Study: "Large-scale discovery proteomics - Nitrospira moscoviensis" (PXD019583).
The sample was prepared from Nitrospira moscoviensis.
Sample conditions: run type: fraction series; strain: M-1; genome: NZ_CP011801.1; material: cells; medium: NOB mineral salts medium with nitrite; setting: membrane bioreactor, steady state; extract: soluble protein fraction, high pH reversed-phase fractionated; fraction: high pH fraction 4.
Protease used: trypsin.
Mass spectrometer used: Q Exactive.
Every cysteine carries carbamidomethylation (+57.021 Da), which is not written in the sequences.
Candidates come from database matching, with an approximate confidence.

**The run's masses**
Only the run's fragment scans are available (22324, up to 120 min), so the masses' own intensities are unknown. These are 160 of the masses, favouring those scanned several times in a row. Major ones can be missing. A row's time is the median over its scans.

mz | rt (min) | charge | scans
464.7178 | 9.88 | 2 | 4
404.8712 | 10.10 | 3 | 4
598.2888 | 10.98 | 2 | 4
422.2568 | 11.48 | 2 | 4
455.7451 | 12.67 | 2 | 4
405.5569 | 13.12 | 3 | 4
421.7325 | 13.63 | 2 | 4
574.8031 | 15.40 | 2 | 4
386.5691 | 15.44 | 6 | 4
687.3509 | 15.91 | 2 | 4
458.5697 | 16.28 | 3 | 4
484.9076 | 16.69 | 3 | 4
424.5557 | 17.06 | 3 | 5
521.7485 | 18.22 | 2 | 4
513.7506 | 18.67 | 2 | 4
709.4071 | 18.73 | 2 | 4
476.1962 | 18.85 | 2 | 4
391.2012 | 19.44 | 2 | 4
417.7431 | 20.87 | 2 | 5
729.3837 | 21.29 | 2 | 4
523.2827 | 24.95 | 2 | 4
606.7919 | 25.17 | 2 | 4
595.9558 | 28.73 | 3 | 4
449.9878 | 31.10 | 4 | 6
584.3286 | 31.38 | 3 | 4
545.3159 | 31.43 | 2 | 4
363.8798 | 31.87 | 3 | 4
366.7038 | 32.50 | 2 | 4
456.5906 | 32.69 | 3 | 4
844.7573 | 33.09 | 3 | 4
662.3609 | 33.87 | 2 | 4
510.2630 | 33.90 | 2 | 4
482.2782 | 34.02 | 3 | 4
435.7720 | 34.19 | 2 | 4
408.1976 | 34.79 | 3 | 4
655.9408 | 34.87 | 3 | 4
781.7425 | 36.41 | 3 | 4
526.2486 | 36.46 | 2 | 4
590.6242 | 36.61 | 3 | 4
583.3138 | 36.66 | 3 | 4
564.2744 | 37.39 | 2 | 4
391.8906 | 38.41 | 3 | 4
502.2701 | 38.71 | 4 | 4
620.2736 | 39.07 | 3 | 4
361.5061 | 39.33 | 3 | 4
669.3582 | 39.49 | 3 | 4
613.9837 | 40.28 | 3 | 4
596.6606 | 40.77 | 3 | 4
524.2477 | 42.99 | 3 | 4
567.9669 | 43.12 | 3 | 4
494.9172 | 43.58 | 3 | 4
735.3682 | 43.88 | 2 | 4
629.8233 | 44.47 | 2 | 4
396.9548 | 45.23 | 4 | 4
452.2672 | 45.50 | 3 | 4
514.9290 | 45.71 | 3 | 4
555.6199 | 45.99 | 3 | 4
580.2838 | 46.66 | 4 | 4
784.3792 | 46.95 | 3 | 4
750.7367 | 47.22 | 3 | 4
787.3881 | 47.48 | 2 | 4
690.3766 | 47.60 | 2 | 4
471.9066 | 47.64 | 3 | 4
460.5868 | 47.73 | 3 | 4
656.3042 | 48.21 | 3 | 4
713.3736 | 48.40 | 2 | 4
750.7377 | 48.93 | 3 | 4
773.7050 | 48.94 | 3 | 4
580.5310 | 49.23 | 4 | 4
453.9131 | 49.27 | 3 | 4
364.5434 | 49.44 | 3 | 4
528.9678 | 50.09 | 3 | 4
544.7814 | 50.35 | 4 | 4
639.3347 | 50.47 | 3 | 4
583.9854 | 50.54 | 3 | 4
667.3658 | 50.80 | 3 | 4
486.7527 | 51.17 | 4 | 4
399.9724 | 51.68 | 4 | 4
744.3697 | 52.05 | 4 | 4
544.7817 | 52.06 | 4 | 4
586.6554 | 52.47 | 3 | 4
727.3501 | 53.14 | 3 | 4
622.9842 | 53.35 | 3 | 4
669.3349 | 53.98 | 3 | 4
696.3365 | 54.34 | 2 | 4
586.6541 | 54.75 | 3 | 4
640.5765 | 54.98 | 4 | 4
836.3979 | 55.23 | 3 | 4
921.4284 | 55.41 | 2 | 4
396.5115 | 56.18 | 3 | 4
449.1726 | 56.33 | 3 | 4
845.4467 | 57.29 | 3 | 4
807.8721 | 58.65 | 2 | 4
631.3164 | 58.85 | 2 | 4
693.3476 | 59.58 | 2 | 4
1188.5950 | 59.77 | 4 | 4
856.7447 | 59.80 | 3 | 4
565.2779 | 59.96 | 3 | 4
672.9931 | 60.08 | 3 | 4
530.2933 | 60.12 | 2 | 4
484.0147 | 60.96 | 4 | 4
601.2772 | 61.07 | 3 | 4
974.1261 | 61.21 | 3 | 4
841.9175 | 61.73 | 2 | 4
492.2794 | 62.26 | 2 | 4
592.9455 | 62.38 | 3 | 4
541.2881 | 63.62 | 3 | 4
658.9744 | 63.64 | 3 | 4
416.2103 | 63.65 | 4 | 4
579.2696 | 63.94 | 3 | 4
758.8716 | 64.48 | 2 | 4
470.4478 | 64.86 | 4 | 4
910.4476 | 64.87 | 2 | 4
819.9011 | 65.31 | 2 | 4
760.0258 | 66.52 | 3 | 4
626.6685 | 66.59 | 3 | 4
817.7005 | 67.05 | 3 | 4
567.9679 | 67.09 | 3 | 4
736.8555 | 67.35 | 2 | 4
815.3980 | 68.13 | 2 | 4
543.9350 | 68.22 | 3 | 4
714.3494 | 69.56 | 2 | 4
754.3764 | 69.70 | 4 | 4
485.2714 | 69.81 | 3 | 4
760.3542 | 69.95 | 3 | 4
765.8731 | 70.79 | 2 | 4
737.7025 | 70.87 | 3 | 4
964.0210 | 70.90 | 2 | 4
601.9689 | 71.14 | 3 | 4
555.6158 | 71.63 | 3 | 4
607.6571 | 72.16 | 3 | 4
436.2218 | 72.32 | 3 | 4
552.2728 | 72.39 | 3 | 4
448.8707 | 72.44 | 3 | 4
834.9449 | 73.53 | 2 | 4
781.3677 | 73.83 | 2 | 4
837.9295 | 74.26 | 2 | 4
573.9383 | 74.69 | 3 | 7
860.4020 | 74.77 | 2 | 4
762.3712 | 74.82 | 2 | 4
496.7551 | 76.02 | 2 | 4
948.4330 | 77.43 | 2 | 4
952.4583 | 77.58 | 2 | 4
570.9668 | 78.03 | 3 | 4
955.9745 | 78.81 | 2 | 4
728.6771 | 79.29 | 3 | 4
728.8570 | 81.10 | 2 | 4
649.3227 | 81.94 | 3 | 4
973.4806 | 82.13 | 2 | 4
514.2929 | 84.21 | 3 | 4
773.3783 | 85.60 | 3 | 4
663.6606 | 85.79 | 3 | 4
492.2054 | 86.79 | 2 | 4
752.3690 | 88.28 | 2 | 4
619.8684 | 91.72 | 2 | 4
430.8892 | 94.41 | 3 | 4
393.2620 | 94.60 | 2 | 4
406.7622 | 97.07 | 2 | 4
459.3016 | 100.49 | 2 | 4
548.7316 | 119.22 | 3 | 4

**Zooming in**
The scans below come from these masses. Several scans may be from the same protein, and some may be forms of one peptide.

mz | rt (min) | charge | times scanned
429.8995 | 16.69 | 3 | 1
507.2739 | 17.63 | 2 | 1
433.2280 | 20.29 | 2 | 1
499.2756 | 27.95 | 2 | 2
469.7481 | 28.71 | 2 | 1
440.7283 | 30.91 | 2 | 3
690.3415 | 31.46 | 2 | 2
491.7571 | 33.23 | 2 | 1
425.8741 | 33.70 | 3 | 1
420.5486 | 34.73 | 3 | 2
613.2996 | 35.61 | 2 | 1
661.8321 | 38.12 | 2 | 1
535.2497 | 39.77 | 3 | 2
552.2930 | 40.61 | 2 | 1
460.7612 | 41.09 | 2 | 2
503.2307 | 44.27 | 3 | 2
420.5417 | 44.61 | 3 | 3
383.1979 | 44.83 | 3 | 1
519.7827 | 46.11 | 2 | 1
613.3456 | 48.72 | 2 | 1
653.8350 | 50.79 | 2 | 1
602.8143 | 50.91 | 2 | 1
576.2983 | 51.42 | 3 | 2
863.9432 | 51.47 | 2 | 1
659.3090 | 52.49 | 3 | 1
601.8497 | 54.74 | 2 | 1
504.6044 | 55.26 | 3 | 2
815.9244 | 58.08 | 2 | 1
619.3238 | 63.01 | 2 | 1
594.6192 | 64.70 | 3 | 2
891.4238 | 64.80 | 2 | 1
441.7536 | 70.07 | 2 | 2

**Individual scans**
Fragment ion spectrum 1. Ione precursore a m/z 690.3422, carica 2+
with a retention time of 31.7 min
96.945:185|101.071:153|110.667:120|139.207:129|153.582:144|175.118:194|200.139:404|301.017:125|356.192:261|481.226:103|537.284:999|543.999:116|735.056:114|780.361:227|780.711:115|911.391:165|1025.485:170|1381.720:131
Top candidate: NLQLMAGDPHQR, probability 90%
From: (Glutamate-ammonia-ligase) adenylyltransferase, subunit B (glnEb, A0A0K2G9U0)
Assignments: 175.12 y1+, 537.28 y4+, 780.36 y7+, 356.19 b3+, 200.14 a2+, 101.07 Q immonium

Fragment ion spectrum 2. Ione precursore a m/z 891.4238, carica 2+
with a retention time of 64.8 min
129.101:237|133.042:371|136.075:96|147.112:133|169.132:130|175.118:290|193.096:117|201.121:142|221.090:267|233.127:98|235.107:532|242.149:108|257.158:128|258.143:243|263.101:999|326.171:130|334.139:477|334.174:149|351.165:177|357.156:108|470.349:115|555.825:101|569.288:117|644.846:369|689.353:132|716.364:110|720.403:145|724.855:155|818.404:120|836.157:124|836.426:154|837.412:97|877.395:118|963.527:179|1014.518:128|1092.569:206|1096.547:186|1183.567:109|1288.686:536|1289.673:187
Top candidate: DFACPVEKDFQGLQK, probability 99%
From: Sulfurtransferase (NITMOv2_3597, A0A0K2GGM9)
Assignments: 147.11 y1+, 720.40 y6+, 963.53 y8+, 1092.57 y9+, 1288.69 y11+, 644.85 y11++, 724.86 y12++, 263.10 b2+, 334.14 b3+, 129.10 y1-H2O+, 257.16 y2-H2O+, 258.14 y2-NH3+, 818.40 y7-NH3+, 716.36 y12-NH3++, 235.11 a2+, 242.15 internal LQ, 326.17 internal PVE, 357.16 internal CPV, 569.29 internal PVEKD, 133.04 C(cam) immonium

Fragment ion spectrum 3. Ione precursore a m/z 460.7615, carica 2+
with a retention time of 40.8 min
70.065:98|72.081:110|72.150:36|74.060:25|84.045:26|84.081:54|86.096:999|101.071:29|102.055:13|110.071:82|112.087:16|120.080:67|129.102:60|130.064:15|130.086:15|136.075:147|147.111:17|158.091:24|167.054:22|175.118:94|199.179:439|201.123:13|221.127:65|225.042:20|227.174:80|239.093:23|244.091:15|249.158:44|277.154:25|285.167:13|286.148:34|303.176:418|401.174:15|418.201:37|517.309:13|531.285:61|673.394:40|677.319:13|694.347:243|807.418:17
Top candidate: LIYLDQR, probability 99%
From: Putative Proline iminopeptidase (NITMOv2_3217, A0A0K2GFI6)
Assignments: 175.12 y1+, 303.18 y2+, 418.20 y3+, 531.29 y4+, 694.35 y5+, 227.17 b2+, 158.09 y1-NH3+, 285.17 y2-H2O+, 286.15 y2-NH3+, 401.17 y3-NH3+, 677.32 y5-NH3+, 199.18 a2+, 244.09 internal DQ, 249.16 internal IY-CO, 277.15 internal IY, 84.05 Q-NH3 immonium, 86.10 L/I immonium, 101.07 Q immonium, 112.09 R-NH3 immonium, 136.08 Y immonium

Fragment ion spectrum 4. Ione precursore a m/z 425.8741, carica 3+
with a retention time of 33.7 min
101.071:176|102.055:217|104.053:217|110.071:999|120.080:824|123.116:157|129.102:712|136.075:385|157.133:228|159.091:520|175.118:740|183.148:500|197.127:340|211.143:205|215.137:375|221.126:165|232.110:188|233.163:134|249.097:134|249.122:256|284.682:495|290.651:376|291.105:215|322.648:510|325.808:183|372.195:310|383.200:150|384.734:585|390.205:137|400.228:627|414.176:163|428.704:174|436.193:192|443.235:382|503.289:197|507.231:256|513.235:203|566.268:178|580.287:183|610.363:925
Top candidate: ELIFEHAGGM(ox)R, probability 99%
From: NADH-quinone oxidoreductase subunit F (nuoF, A0A0K2G7R9)
Assignments: 175.12 y1+, 436.19 y4+, 507.23 y5+, 322.65 y6++, 503.29 b4+, 372.20 y4-CH4SO+, 443.24 y5-CH4SO+, 580.29 y6-CH4SO+, 290.65 y6-CH4SO++, 102.06 a1+, 215.14 a2+, 414.18 internal FEH, 104.05 M immonium, 110.07 H immonium, 120.08 F immonium

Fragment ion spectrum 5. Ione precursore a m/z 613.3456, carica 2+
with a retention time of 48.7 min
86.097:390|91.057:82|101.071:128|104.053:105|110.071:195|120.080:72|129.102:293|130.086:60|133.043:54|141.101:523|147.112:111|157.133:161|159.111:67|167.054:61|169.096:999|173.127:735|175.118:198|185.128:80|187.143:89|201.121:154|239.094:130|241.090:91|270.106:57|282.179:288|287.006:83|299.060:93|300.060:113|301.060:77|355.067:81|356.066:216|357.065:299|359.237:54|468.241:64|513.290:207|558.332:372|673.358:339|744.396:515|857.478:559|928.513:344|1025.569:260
Top candidate: TVPALADAQLAR, probability 99%
From: Putative Proline iminopeptidase (NITMOv2_3217, A0A0K2GFI6)
Assignments: 175.12 y1+, 359.24 y3+, 558.33 y5+, 673.36 y6+, 744.40 y7+, 857.48 y8+, 928.51 y9+, 1025.57 y10+, 513.29 y10++, 201.12 b2+, 173.13 a2+, 141.10 internal PA-CO, 157.13 internal AL-CO, 169.10 internal PA, 185.13 internal AL, 282.18 internal PAL, 468.24 internal PALAD, 86.10 L/I immonium, 101.07 Q immonium

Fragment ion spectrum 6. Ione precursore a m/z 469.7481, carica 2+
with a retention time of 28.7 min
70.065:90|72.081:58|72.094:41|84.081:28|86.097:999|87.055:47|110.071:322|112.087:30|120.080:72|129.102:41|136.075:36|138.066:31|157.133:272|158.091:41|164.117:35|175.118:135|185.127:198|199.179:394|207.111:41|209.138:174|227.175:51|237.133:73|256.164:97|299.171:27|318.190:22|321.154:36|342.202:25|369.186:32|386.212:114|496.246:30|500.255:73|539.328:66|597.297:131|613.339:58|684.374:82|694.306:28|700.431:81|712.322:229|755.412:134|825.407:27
Top candidate: LIDTGTYR, probability 99%
From: Small ribosomal subunit protein uS13 (rpsM, A0A0K2G9N0)
Assignments: 175.12 y1+, 496.25 y4+, 597.30 y5+, 712.32 y6+, 825.41 y7+, 227.18 b2+, 342.20 b3+, 158.09 y1-NH3+, 321.15 y2-NH3+, 694.31 y6-H2O+, 199.18 a2+, 86.10 L/I immonium, 112.09 R-NH3 immonium, 136.08 Y immonium

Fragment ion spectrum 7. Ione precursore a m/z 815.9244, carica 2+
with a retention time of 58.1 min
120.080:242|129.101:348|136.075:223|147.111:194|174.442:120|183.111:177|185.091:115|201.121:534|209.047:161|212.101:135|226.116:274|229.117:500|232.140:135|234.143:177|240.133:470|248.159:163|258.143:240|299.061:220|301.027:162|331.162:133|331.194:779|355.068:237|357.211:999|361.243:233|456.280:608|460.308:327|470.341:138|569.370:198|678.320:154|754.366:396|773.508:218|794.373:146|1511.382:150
Top candidate: EVVGGVCINTGTIPSK, probability 90%
From: Soluble pyridine nucleotide transhydrogenase (sthA, A0A0K2G993)
Assignments: 147.11 y1+, 234.14 y2+, 331.19 y3+, 229.12 b2+, 129.10 y1-H2O+, 201.12 a2+

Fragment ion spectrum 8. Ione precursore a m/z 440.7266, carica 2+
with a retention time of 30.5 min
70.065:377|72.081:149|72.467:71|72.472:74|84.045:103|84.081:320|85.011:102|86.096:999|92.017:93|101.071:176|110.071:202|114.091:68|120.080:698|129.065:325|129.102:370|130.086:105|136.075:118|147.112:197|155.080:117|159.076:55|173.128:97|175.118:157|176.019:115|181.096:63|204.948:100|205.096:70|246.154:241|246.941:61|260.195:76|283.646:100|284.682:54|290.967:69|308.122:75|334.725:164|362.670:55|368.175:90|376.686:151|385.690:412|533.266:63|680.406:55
Top candidate: LSFATDAR, probability 90%
From: Transporter (NITMOv2_1524, A0A0K2GAR2)
Assignments: 175.12 y1+, 246.15 y2+, 533.27 y5+, 173.13 a2+, 86.10 L/I immonium, 120.08 F immonium

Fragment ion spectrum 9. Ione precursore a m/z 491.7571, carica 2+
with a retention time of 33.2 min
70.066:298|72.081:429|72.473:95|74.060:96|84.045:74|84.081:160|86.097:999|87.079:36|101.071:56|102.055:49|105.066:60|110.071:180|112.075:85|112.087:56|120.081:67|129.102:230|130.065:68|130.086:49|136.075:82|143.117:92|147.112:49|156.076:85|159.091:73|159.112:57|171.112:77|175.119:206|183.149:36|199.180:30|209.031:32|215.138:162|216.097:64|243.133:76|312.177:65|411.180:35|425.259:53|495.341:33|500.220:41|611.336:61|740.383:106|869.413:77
Top candidate: IEEWLHR, probability 95%
From: Putative Proline iminopeptidase (NITMOv2_3217, A0A0K2GFI6)
Assignments: 175.12 y1+, 312.18 y2+, 425.26 y3+, 611.34 y4+, 740.38 y5+, 869.41 y6+, 243.13 b2+, 215.14 a2+, 84.05 E-H2O immonium, 86.10 L/I immonium, 102.06 E immonium, 110.07 H immonium, 112.09 R-NH3 immonium, 159.09 W immonium

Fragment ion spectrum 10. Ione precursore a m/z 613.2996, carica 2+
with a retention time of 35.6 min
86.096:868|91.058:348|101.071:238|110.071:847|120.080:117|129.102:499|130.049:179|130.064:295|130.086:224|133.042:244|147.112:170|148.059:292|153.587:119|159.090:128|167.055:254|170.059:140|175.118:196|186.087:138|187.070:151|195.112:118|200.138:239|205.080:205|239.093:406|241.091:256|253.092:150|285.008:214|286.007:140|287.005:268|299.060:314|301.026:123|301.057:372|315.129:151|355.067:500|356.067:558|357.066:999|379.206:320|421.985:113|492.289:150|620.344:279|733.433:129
Top candidate: LQHIQLCQGE, probability 99%
From: Uncharacterized protein (NITMOv2_1154, A0A0K2G9G9)
Assignments: 148.06 y1+, 205.08 y2+, 379.21 b3+, 492.29 b4+, 620.34 b5+, 733.43 b6+, 130.05 y1-H2O+, 187.07 y2-H2O+, 315.13 y3-H2O+, 86.10 L/I immonium, 101.07 Q immonium, 110.07 H immonium, 133.04 C(cam) immonium

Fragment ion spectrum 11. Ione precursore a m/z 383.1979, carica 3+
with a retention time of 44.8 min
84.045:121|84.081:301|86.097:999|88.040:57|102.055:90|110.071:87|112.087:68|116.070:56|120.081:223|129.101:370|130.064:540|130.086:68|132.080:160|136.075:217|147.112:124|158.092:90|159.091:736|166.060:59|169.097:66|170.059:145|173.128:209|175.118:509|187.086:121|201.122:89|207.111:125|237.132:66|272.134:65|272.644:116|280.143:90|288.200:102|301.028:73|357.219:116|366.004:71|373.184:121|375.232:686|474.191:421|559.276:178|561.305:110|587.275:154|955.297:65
Top candidate: SDRDLWSIR, probability 99%
From: DNA mismatch repair protein MutL (mutL, A0A0K2GGW3)
Assignments: 175.12 y1+, 288.20 y2+, 375.23 y3+, 561.31 y4+, 474.19 b4+, 587.28 b5+, 158.09 y1-NH3+, 357.22 y3-H2O+, 272.64 y4-NH3++, 559.28 a5+, 173.13 internal SI-CO, 201.12 internal SI, 272.13 internal DR, 86.10 L/I immonium, 88.04 D immonium, 112.09 R-NH3 immonium, 159.09 W immonium

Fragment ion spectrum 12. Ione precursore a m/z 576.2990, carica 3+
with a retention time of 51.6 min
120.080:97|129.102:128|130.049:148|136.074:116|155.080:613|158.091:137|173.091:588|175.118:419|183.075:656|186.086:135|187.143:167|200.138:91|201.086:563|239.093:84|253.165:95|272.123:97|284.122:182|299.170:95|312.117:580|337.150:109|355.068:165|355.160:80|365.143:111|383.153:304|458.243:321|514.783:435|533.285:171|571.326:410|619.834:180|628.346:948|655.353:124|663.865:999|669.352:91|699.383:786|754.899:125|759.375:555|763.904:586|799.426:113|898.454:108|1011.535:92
Top candidate: EAEAANLIRPEAVGMR, probability 99%
From: NADH-quinone oxidoreductase subunit F (nuoF, A0A0K2G7R9)
Assignments: 175.12 y1+, 533.29 y5+, 759.38 y7+, 458.24 y8++, 514.78 y9++, 571.33 y10++, 628.35 y11++, 663.87 y12++, 699.38 y13++, 763.90 y14++, 799.43 y15++, 201.09 b2+, 158.09 y1-NH3+, 898.45 y8-NH3+, 1011.54 y9-NH3+, 619.83 y11-NH3++, 655.35 y12-NH3++, 754.90 y14-H2O++, 183.08 b2-H2O+, 312.12 b3-H2O+, 383.15 b4-H2O+, 173.09 a2+, 186.09 internal AN, 272.12 internal AEA, 299.17 internal ANL

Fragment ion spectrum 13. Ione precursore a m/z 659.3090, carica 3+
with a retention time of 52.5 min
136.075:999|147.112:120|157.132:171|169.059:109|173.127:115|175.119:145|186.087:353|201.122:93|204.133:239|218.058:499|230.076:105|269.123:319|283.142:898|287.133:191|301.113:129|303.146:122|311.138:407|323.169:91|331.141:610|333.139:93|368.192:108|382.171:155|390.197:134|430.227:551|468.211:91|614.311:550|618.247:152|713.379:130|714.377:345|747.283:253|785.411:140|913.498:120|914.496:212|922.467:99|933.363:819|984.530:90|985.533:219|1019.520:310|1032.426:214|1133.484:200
Top candidate: FYAIDNACPHAGGPLGEGK at M+2, probability 98%
From: Putative Rieske-type ferredoxin (NITMOv2_1742, A0A0K2GC21)
Assignments: 147.11 y1+, 204.13 y2+, 390.20 y4+, 714.38 y8+, 785.41 y9+, 922.47 y10+, 1019.52 y11+, 311.14 b2+, 382.17 b3+, 283.14 a2+, 186.09 internal AGG, 301.11 internal DNA, 136.08 Y immonium

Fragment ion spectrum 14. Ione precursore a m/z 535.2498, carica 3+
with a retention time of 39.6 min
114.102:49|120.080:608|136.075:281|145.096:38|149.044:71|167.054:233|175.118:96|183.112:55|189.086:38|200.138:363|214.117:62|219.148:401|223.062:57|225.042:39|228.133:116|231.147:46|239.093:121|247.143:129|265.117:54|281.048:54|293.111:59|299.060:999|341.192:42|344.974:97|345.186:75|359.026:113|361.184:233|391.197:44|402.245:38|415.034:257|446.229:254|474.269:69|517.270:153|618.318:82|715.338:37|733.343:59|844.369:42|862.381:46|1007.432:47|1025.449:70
Top candidate: unknown

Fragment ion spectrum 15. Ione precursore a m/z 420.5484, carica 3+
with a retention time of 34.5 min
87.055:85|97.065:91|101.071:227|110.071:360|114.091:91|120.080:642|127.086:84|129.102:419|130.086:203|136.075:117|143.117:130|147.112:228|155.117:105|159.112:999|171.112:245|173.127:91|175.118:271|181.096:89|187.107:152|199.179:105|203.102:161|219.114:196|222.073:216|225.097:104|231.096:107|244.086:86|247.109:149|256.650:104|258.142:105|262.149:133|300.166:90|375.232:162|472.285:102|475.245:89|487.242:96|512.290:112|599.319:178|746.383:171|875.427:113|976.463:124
Top candidate: SVPTEFSHISR, probability 99%
From: DNA mismatch repair protein MutL (mutL, A0A0K2GGW3)
Assignments: 175.12 y1+, 262.15 y2+, 375.23 y3+, 512.29 y4+, 256.65 y4++, 599.32 y5+, 300.17 y5++, 746.38 y6+, 875.43 y7+, 976.46 y8+, 187.11 b2+, 159.11 a2+, 203.10 internal TE-CO, 225.10 internal SH, 231.10 internal TE, 110.07 H immonium, 120.08 F immonium

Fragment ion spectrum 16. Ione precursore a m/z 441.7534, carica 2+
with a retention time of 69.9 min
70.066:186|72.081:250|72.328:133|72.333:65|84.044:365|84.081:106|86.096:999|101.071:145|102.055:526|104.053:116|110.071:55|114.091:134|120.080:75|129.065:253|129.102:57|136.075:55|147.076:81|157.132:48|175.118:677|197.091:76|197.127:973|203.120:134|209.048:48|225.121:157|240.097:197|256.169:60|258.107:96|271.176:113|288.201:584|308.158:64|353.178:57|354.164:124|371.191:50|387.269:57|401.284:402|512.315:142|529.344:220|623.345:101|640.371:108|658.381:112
Top candidate: (pyro)-QIEQILR, probability 99%
From: Sulfurtransferase (NITMOv2_3597, A0A0K2GGM9)
Assignments: 175.12 y1+, 288.20 y2+, 401.28 y3+, 529.34 y4+, 658.38 y5+, 225.12 b2+, 354.16 b3+, 271.18 y2-NH3+, 512.32 y4-NH3+, 640.37 y5-H2O+, 84.04 a1+, 197.13 a2+, 240.10 internal EQ-H2O, 258.11 internal EQ, 353.18 internal IEQ-H2O, 371.19 internal IEQ, 86.10 L/I immonium, 101.07 Q immonium, 102.06 E immonium

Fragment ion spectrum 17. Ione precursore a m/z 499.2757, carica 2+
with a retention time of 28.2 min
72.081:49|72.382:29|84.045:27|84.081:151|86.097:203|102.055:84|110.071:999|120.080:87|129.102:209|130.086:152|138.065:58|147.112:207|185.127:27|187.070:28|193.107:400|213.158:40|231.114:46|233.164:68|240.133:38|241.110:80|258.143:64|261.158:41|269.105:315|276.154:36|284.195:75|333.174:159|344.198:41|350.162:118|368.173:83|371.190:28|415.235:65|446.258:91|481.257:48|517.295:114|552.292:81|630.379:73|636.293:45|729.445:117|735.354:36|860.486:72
Top candidate: HMVIALGEK, probability 99%
From: Ribose-5-phosphate isomerase A (rpiA, A0A0K2G6W0)
Assignments: 147.11 y1+, 276.15 y2+, 333.17 y3+, 446.26 y4+, 517.30 y5+, 630.38 y6+, 729.45 y7+, 860.49 y8+, 269.11 b2+, 368.17 b3+, 481.26 b4+, 552.29 b5+, 129.10 y1-H2O+, 130.09 y1-NH3+, 258.14 y2-H2O+, 350.16 b3-H2O+, 241.11 a2+, 185.13 internal IA, 187.07 internal GE, 213.16 internal VI, 231.11 internal MV, 284.20 internal VIA, 344.20 internal MVI, 371.19 internal ALGE, 415.24 internal MVIA, 72.08 V immonium, 84.05 E-H2O immonium, 84.08 K-NH3 immonium, 86.10 L/I immonium, 102.06 E immonium, 110.07 H immonium

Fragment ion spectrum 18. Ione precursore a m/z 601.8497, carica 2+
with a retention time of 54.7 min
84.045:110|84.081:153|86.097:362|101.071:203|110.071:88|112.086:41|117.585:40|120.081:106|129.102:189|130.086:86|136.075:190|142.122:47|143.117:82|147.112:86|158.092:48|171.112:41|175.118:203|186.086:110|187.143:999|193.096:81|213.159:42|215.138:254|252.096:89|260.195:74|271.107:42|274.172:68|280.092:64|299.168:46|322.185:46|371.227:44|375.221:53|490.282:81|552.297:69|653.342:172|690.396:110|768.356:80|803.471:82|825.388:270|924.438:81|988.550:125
Top candidate: TLGQLTVTELK, probability 99%
From: (Glutamate-ammonia-ligase) adenylyltransferase, subunit B (glnEb, A0A0K2G9U0)
Assignments: 147.11 y1+, 260.20 y2+, 490.28 y4+, 690.40 y6+, 803.47 y7+, 988.55 y9+, 215.14 b2+, 129.10 y1-H2O+, 130.09 y1-NH3+, 371.23 y3-H2O+, 187.14 a2+, 143.12 internal LG-CO, 158.09 internal GQ-CO, 171.11 internal LG, 186.09 internal GQ, 299.17 internal LGQ, 84.05 E-H2O immonium, 84.08 K-NH3 immonium, 86.10 L/I immonium, 101.07 Q immonium

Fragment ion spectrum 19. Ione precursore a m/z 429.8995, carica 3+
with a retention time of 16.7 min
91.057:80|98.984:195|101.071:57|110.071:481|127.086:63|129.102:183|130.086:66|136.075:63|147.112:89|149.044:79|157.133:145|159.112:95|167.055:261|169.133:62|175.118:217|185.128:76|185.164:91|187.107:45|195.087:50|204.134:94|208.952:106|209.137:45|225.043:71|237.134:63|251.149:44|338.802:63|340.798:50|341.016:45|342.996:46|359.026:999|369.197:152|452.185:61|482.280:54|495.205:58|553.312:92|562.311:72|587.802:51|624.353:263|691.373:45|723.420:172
Top candidate: LANEHVAALGHR, probability 99%
From: DUF2024 domain-containing protein (NITMOv2_1991, A0A0K2GBU1)
Assignments: 175.12 y1+, 369.20 y3+, 482.28 y4+, 553.31 y5+, 624.35 y6+, 723.42 y7+, 587.80 y11++, 185.13 b2+, 157.13 a2+, 452.19 internal ANEH, 110.07 H immonium

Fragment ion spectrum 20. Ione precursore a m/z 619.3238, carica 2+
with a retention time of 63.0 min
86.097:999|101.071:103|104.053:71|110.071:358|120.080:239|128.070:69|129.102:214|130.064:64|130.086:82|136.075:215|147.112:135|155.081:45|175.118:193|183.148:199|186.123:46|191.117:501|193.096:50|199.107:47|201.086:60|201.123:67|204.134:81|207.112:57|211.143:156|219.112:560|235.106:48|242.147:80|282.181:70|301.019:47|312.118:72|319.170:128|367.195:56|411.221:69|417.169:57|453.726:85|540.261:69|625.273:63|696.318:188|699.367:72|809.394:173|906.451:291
Top candidate: AFIPLAEEYGK, probability 99%
From: Uncharacterized protein (NITMOv2_2076, A0A0K2GC19)
Assignments: 147.11 y1+, 204.13 y2+, 367.20 y3+, 625.27 y5+, 696.32 y6+, 809.39 y7+, 906.45 y8+, 453.73 y8++, 219.11 b2+, 129.10 y1-H2O+, 130.09 y1-NH3+, 186.12 y2-H2O+, 191.12 a2+, 183.15 internal IP-CO, 201.09 internal AE, 211.14 internal IP, 282.18 internal PLA, 411.22 internal PLAE, 540.26 internal PLAEE, 86.10 L/I immonium, 120.08 F immonium, 136.08 Y immonium

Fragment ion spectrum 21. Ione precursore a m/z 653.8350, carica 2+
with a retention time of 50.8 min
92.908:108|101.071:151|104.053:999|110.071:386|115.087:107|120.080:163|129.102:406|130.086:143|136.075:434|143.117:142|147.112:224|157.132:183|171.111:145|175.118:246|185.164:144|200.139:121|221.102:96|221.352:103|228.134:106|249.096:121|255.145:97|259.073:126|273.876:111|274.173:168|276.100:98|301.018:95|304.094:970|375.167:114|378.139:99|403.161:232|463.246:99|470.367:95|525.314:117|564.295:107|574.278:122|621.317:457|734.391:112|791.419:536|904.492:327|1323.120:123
Top candidate: DGMVIGLGTGSTAK, probability 99%
From: Ribose-5-phosphate isomerase A (rpiA, A0A0K2G6W0)
Assignments: 147.11 y1+, 463.25 y5+, 564.30 y6+, 621.32 y7+, 734.39 y8+, 791.42 y9+, 904.49 y10+, 304.09 b3+, 403.16 b4+, 129.10 y1-H2O+, 130.09 y1-NH3+, 200.14 y2-H2O+, 276.10 a3+, 375.17 a4+, 143.12 internal IG-CO, 171.11 internal IG, 228.13 internal GLG, 104.05 M immonium

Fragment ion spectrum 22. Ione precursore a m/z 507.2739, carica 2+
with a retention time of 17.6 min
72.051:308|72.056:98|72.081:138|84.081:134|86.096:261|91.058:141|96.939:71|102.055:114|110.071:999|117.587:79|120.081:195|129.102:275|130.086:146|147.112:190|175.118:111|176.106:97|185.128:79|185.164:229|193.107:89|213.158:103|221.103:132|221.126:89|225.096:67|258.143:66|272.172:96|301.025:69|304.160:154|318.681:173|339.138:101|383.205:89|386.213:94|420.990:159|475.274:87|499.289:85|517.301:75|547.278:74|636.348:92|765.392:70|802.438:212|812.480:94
Top candidate: HM(ox)VIALGEK, probability 90%
From: Ribose-5-phosphate isomerase A (rpiA, A0A0K2G6W0)
Assignments: 147.11 y1+, 517.30 y5+, 129.10 y1-H2O+, 130.09 y1-NH3+, 258.14 y2-H2O+, 499.29 y5-H2O+, 221.10 b2-CH4SO+, 475.27 precursor-CH4SO++, 72.08 V immonium, 84.08 K-NH3 immonium, 86.10 L/I immonium, 102.06 E immonium, 110.07 H immonium

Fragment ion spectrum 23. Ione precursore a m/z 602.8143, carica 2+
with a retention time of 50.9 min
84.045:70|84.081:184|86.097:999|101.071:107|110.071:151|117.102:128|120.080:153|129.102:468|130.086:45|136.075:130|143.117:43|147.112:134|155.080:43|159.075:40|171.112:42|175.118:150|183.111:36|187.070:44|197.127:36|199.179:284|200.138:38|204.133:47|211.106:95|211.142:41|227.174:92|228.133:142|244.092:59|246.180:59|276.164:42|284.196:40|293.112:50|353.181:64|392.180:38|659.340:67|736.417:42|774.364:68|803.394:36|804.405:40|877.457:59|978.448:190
Top candidate: ILGFDQTARPS, probability 90%
From: Sulfurtransferase (NITMOv2_3597, A0A0K2GGM9)
Assignments: 659.34 y6+, 774.36 y7+, 978.45 y9+, 227.17 b2+, 284.20 b3+, 199.18 a2+, 143.12 internal LG-CO, 171.11 internal LG, 244.09 internal DQ, 84.05 Q-NH3 immonium, 86.10 L/I immonium, 101.07 Q immonium, 120.08 F immonium

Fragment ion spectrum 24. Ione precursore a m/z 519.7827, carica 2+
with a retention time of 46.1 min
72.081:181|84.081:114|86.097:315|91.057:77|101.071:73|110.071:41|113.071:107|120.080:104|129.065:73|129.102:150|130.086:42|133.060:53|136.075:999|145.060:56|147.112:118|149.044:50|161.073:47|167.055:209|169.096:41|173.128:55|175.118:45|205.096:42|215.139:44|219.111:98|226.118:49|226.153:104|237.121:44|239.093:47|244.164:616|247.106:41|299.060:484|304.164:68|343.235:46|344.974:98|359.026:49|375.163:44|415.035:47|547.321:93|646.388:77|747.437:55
Top candidate: AGYTVGFVPK, probability 99%
From: Lipoprotein (NITMOv2_2118, A0A0K2GC55)
Assignments: 147.11 y1+, 244.16 y2+, 343.24 y3+, 547.32 y5+, 646.39 y6+, 747.44 y7+, 129.07 b2+, 129.10 y1-H2O+, 130.09 y1-NH3+, 226.15 y2-H2O+, 375.16 b4-H2O+, 101.07 a2+, 205.10 internal GF, 304.16 internal VGF, 72.08 V immonium, 84.08 K-NH3 immonium, 120.08 F immonium, 136.08 Y immonium

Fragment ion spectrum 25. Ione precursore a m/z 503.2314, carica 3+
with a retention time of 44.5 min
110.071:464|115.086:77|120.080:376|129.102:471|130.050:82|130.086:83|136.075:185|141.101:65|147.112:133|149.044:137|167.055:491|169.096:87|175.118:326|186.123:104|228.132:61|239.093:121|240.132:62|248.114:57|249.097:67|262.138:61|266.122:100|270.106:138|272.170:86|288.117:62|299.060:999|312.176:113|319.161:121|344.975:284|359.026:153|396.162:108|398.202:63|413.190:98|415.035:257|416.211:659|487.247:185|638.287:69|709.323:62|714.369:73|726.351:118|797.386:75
Top candidate: no peptide assigned

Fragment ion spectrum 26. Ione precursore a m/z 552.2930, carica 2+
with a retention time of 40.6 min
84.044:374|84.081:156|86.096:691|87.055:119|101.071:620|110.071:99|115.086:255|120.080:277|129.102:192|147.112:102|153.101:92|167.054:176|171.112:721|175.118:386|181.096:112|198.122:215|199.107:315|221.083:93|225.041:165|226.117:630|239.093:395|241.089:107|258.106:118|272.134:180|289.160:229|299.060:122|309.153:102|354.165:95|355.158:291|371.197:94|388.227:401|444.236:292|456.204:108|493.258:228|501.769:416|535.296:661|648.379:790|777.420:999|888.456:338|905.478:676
Top candidate: TPQELFVNR, probability 99%
From: DNA mismatch repair protein MutL (mutL, A0A0K2GGW3)
Assignments: 175.12 y1+, 289.16 y2+, 388.23 y3+, 535.30 y4+, 648.38 y5+, 777.42 y6+, 905.48 y7+, 501.77 y8++, 199.11 b2+, 456.20 b4+, 272.13 y2-NH3+, 888.46 y7-NH3+, 444.24 y7-H2O++, 493.26 y8-NH3++, 181.10 b2-H2O+, 309.15 b3-H2O+, 171.11 a2+, 198.12 internal PQ-CO, 226.12 internal PQ, 258.11 internal QE, 355.16 internal PQE, 84.04 E-H2O immonium, 86.10 L/I immonium, 87.06 N immonium, 101.07 Q immonium, 120.08 F immonium

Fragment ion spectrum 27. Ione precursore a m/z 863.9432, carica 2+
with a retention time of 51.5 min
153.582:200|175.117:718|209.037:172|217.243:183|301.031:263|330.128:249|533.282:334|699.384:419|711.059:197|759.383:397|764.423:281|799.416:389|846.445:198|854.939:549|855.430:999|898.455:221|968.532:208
Same neutral mass as scan 12, in a different charge state and at about the same time. Recurring here: scan 12's y1+, y5+, y7+, y13++ and y15++.
Top candidate: EAEAANLIRPEAVGMR, probability 90%
From: NADH-quinone oxidoreductase subunit F (nuoF, A0A0K2G7R9)
Assignments: 175.12 y1+, 533.28 y5+, 759.38 y7+, 699.38 y13++, 799.42 y15++, 330.13 b3+, 968.53 b9+, 898.46 y8-NH3+, 854.94 precursor-H2O++, 855.43 precursor-NH3++

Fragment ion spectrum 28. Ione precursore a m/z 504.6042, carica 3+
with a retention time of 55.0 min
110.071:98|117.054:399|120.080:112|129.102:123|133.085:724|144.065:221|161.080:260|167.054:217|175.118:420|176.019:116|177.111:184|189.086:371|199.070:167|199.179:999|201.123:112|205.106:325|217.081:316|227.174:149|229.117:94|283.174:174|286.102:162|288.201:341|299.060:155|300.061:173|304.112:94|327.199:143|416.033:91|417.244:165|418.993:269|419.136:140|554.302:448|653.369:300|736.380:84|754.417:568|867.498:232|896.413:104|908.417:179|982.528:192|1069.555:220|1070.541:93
Top candidate: IIDTSDLTVHELR, probability 99%
From: Uncharacterized protein (NITMOv2_1240, A0A0K2G9N9)
Assignments: 175.12 y1+, 288.20 y2+, 417.24 y3+, 554.30 y4+, 653.37 y5+, 754.42 y6+, 867.50 y7+, 982.53 y8+, 1069.56 y9+, 227.17 b2+, 199.18 a2+, 189.09 internal TS, 199.07 internal DT-H2O, 201.12 internal TV, 217.08 internal DT, 229.12 internal ID, 286.10 internal DTS-H2O, 304.11 internal DTS, 419.14 internal DTSD, 110.07 H immonium

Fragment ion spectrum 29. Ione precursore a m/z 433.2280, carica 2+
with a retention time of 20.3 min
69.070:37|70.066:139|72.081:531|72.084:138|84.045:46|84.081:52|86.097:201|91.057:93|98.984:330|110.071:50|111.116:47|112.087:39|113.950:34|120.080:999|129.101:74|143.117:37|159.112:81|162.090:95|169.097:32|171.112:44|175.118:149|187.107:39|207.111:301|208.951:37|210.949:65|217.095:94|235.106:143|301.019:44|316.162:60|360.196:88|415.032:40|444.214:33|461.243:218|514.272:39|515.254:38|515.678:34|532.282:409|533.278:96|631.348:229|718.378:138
Top candidate: FSVATGQR, probability 99%
From: Putative Rieske-type ferredoxin (NITMOv2_1742, A0A0K2GC21)
Assignments: 175.12 y1+, 360.20 y3+, 461.24 y4+, 532.28 y5+, 631.35 y6+, 718.38 y7+, 235.11 b2+, 444.21 y4-NH3+, 514.27 y5-H2O+, 515.25 y5-NH3+, 217.10 b2-H2O+, 316.16 b3-H2O+, 207.11 a2+, 143.12 internal VA-CO, 159.11 internal SV-CO, 169.10 internal SV-H2O, 171.11 internal VA, 187.11 internal SV, 72.08 V immonium, 84.05 Q-NH3 immonium, 112.09 R-NH3 immonium, 120.08 F immonium

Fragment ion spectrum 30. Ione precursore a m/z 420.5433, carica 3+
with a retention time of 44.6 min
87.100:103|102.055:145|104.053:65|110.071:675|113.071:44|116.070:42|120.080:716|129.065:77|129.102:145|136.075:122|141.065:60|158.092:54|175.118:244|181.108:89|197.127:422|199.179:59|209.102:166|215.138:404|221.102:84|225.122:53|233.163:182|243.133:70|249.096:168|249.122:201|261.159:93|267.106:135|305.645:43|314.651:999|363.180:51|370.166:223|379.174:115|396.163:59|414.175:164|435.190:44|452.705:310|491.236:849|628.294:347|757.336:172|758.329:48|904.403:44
Compared with scan 4, this peptide measures about 15.99 Da lighter. Recurring here: that scan's y1+. Shifted by that mass, divided by the ion's charge: scan 4's y5+ to 491.24, y6++ to 314.65.
Top candidate: ELIFEHAGGMR, probability 99%
From: NADH-quinone oxidoreductase subunit F (nuoF, A0A0K2G7R9)
Assignments: 175.12 y1+, 363.18 y3+, 491.24 y5+, 628.29 y6+, 314.65 y6++, 757.34 y7+, 379.17 y7++, 904.40 y8+, 452.71 y8++, 243.13 b2+, 158.09 y1-NH3+, 370.17 y7-H2O++, 225.12 b2-H2O+, 102.06 a1+, 215.14 a2+, 129.07 internal AG, 181.11 internal HA-CO, 209.10 internal HA, 233.16 internal IF-CO, 249.10 internal EH-H2O, 261.16 internal IF, 267.11 internal EH, 396.16 internal FEH-H2O, 414.18 internal FEH, 104.05 M immonium, 110.07 H immonium, 120.08 F immonium

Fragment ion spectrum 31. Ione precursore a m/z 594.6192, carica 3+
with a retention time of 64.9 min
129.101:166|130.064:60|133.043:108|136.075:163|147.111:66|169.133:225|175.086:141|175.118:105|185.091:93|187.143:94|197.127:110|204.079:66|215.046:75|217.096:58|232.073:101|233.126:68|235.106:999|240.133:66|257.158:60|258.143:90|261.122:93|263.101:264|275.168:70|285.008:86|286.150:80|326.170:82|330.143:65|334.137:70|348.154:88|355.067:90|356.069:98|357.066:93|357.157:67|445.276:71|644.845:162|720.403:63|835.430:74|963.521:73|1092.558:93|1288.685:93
The same neutral mass as scan 2, at another charge and at about the same time. Recurring here: scan 2's b2+, b3+, y1+, y6+, y8+, y9+, y11+ and y11++.
Top candidate: DFACPVEKDFQGLQK, probability 99%
From: Sulfurtransferase (NITMOv2_3597, A0A0K2GGM9)
Assignments: 147.11 y1+, 275.17 y2+, 445.28 y4+, 720.40 y6+, 835.43 y7+, 963.52 y8+, 1092.56 y9+, 1288.69 y11+, 644.85 y11++, 263.10 b2+, 334.14 b3+, 129.10 y1-H2O+, 257.16 y2-H2O+, 258.14 y2-NH3+, 235.11 a2+, 169.13 internal PV-CO, 197.13 internal PV, 204.08 internal AC-CO, 232.07 internal AC, 326.17 internal PVE, 357.16 internal CPV, 133.04 C(cam) immonium

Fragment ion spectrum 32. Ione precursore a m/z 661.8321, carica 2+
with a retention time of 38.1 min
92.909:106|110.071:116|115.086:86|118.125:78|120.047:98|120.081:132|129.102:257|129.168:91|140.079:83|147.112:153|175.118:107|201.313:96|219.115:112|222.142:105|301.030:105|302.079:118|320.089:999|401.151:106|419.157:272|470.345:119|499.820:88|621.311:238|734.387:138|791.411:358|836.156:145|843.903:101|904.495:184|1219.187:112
Relative to scan 21, this peptide measures about 15.99 Da heavier. Recurring here: that scan's y1+, y7+, y8+, y9+ and y10+. Moved by the same mass: scan 21's b3+ to 320.09, b4+ to 419.16.
Top candidate: DGM(ox)VIGLGTGSTAK, probability 90%
From: Ribose-5-phosphate isomerase A (rpiA, A0A0K2G6W0)
Assignments: 147.11 y1+, 621.31 y7+, 734.39 y8+, 791.41 y9+, 904.50 y10+, 320.09 b3+, 419.16 b4+, 129.10 y1-H2O+, 302.08 b3-H2O+, 401.15 b4-H2O+

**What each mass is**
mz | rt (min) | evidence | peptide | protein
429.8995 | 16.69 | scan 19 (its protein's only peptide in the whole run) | LANEHVAALGHR | DUF2024 domain-containing protein (A0A0K2GBU1) (rests on one peptide)
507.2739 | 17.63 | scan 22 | HM(ox)VIALGEK | rpiA
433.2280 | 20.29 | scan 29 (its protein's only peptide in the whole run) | FSVATGQR | Putative Rieske-type ferredoxin (A0A0K2GC21) (rests on one peptide)
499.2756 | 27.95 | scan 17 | HMVIALGEK | rpiA
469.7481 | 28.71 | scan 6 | LIDTGTYR | rpsM
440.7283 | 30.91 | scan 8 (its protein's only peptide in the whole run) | LSFATDAR | Transporter (A0A0K2GAR2) (rests on one peptide)
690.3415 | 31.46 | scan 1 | NLQLMAGDPHQR | glnEb
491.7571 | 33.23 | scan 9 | IEEWLHR | Putative Proline iminopeptidase (A0A0K2GFI6)
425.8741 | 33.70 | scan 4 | ELIFEHAGGM(ox)R | nuoF
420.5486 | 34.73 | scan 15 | SVPTEFSHISR | mutL
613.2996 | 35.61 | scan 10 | LQHIQLCQGE | Uncharacterized protein (A0A0K2G9G9)
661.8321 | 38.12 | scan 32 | DGM(ox)VIGLGTGSTAK | rpiA
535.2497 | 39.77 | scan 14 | unknown | -
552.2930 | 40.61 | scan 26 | TPQELFVNR | mutL
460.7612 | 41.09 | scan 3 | LIYLDQR | Putative Proline iminopeptidase (A0A0K2GFI6)
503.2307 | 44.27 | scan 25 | unknown | -
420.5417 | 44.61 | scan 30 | ELIFEHAGGMR | nuoF
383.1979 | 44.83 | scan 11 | SDRDLWSIR | mutL
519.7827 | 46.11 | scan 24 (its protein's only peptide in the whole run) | AGYTVGFVPK | Lipoprotein (A0A0K2GC55) (rests on one peptide)
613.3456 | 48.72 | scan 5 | TVPALADAQLAR | Putative Proline iminopeptidase (A0A0K2GFI6)
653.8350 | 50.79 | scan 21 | DGMVIGLGTGSTAK | rpiA
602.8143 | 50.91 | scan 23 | ILGFDQTARPS | Sulfurtransferase (A0A0K2GGM9)
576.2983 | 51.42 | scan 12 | EAEAANLIRPEAVGMR | nuoF
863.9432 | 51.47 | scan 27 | EAEAANLIRPEAVGMR | nuoF
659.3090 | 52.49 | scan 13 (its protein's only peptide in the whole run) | FYAIDNACPHAGGPLGEGK at M+2 | Putative Rieske-type ferredoxin (A0A0K2GC21) (rests on one peptide)
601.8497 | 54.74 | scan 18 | TLGQLTVTELK | glnEb
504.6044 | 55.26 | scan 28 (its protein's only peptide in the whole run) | IIDTSDLTVHELR | Uncharacterized protein (A0A0K2G9N9) (rests on one peptide)
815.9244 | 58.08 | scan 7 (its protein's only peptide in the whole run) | EVVGGVCINTGTIPSK | sthA (rests on one peptide)
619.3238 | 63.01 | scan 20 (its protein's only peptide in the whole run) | AFIPLAEEYGK | Uncharacterized protein (A0A0K2GC19) (rests on one peptide)
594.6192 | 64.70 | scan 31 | DFACPVEKDFQGLQK | Sulfurtransferase (A0A0K2GGM9)
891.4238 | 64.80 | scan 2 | DFACPVEKDFQGLQK | Sulfurtransferase (A0A0K2GGM9)
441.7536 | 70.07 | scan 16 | (pyro)-QIEQILR | Sulfurtransferase (A0A0K2GGM9)

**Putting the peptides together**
- Scans 1 and 18: 2 peptides of (Glutamate-ammonia-ligase) adenylyltransferase, subunit B (glnEb, A0A0K2G9U0). These scans cover residues 57-68 and 167-177 of its 574 residues.
- Scans 2, 16, 23 and 31: 3 peptides of Sulfurtransferase (NITMOv2_3597, A0A0K2GGM9). These scans cover residues 66-72 and 267-292 of its 292 residues.
- Scans 3, 5 and 9: 3 peptides of Putative Proline iminopeptidase (NITMOv2_3217, A0A0K2GFI6). These scans cover residues 49-55, 195-206 and 264-270 of its 278 residues.
- Scans 4, 12, 27 and 30: 2 peptides of NADH-quinone oxidoreductase subunit F (nuoF, A0A0K2G7R9). These scans cover residues 267-277 and 419-434 of its 435 residues.
- Scans 11, 15 and 26: 3 peptides of DNA mismatch repair protein MutL (mutL, A0A0K2GGW3). These scans cover residues 88-96, 168-178 and 253-261 of its 593 residues.
- Scans 13 and 29: 2 peptides of Putative Rieske-type ferredoxin (NITMOv2_1742, A0A0K2GC21). These scans cover residues 44-62 and 78-85 of its 116 residues.
- Scans 17, 21, 22 and 32: 2 peptides of Ribose-5-phosphate isomerase A (rpiA, A0A0K2G6W0). These scans cover residues 24-46 of its 233 residues.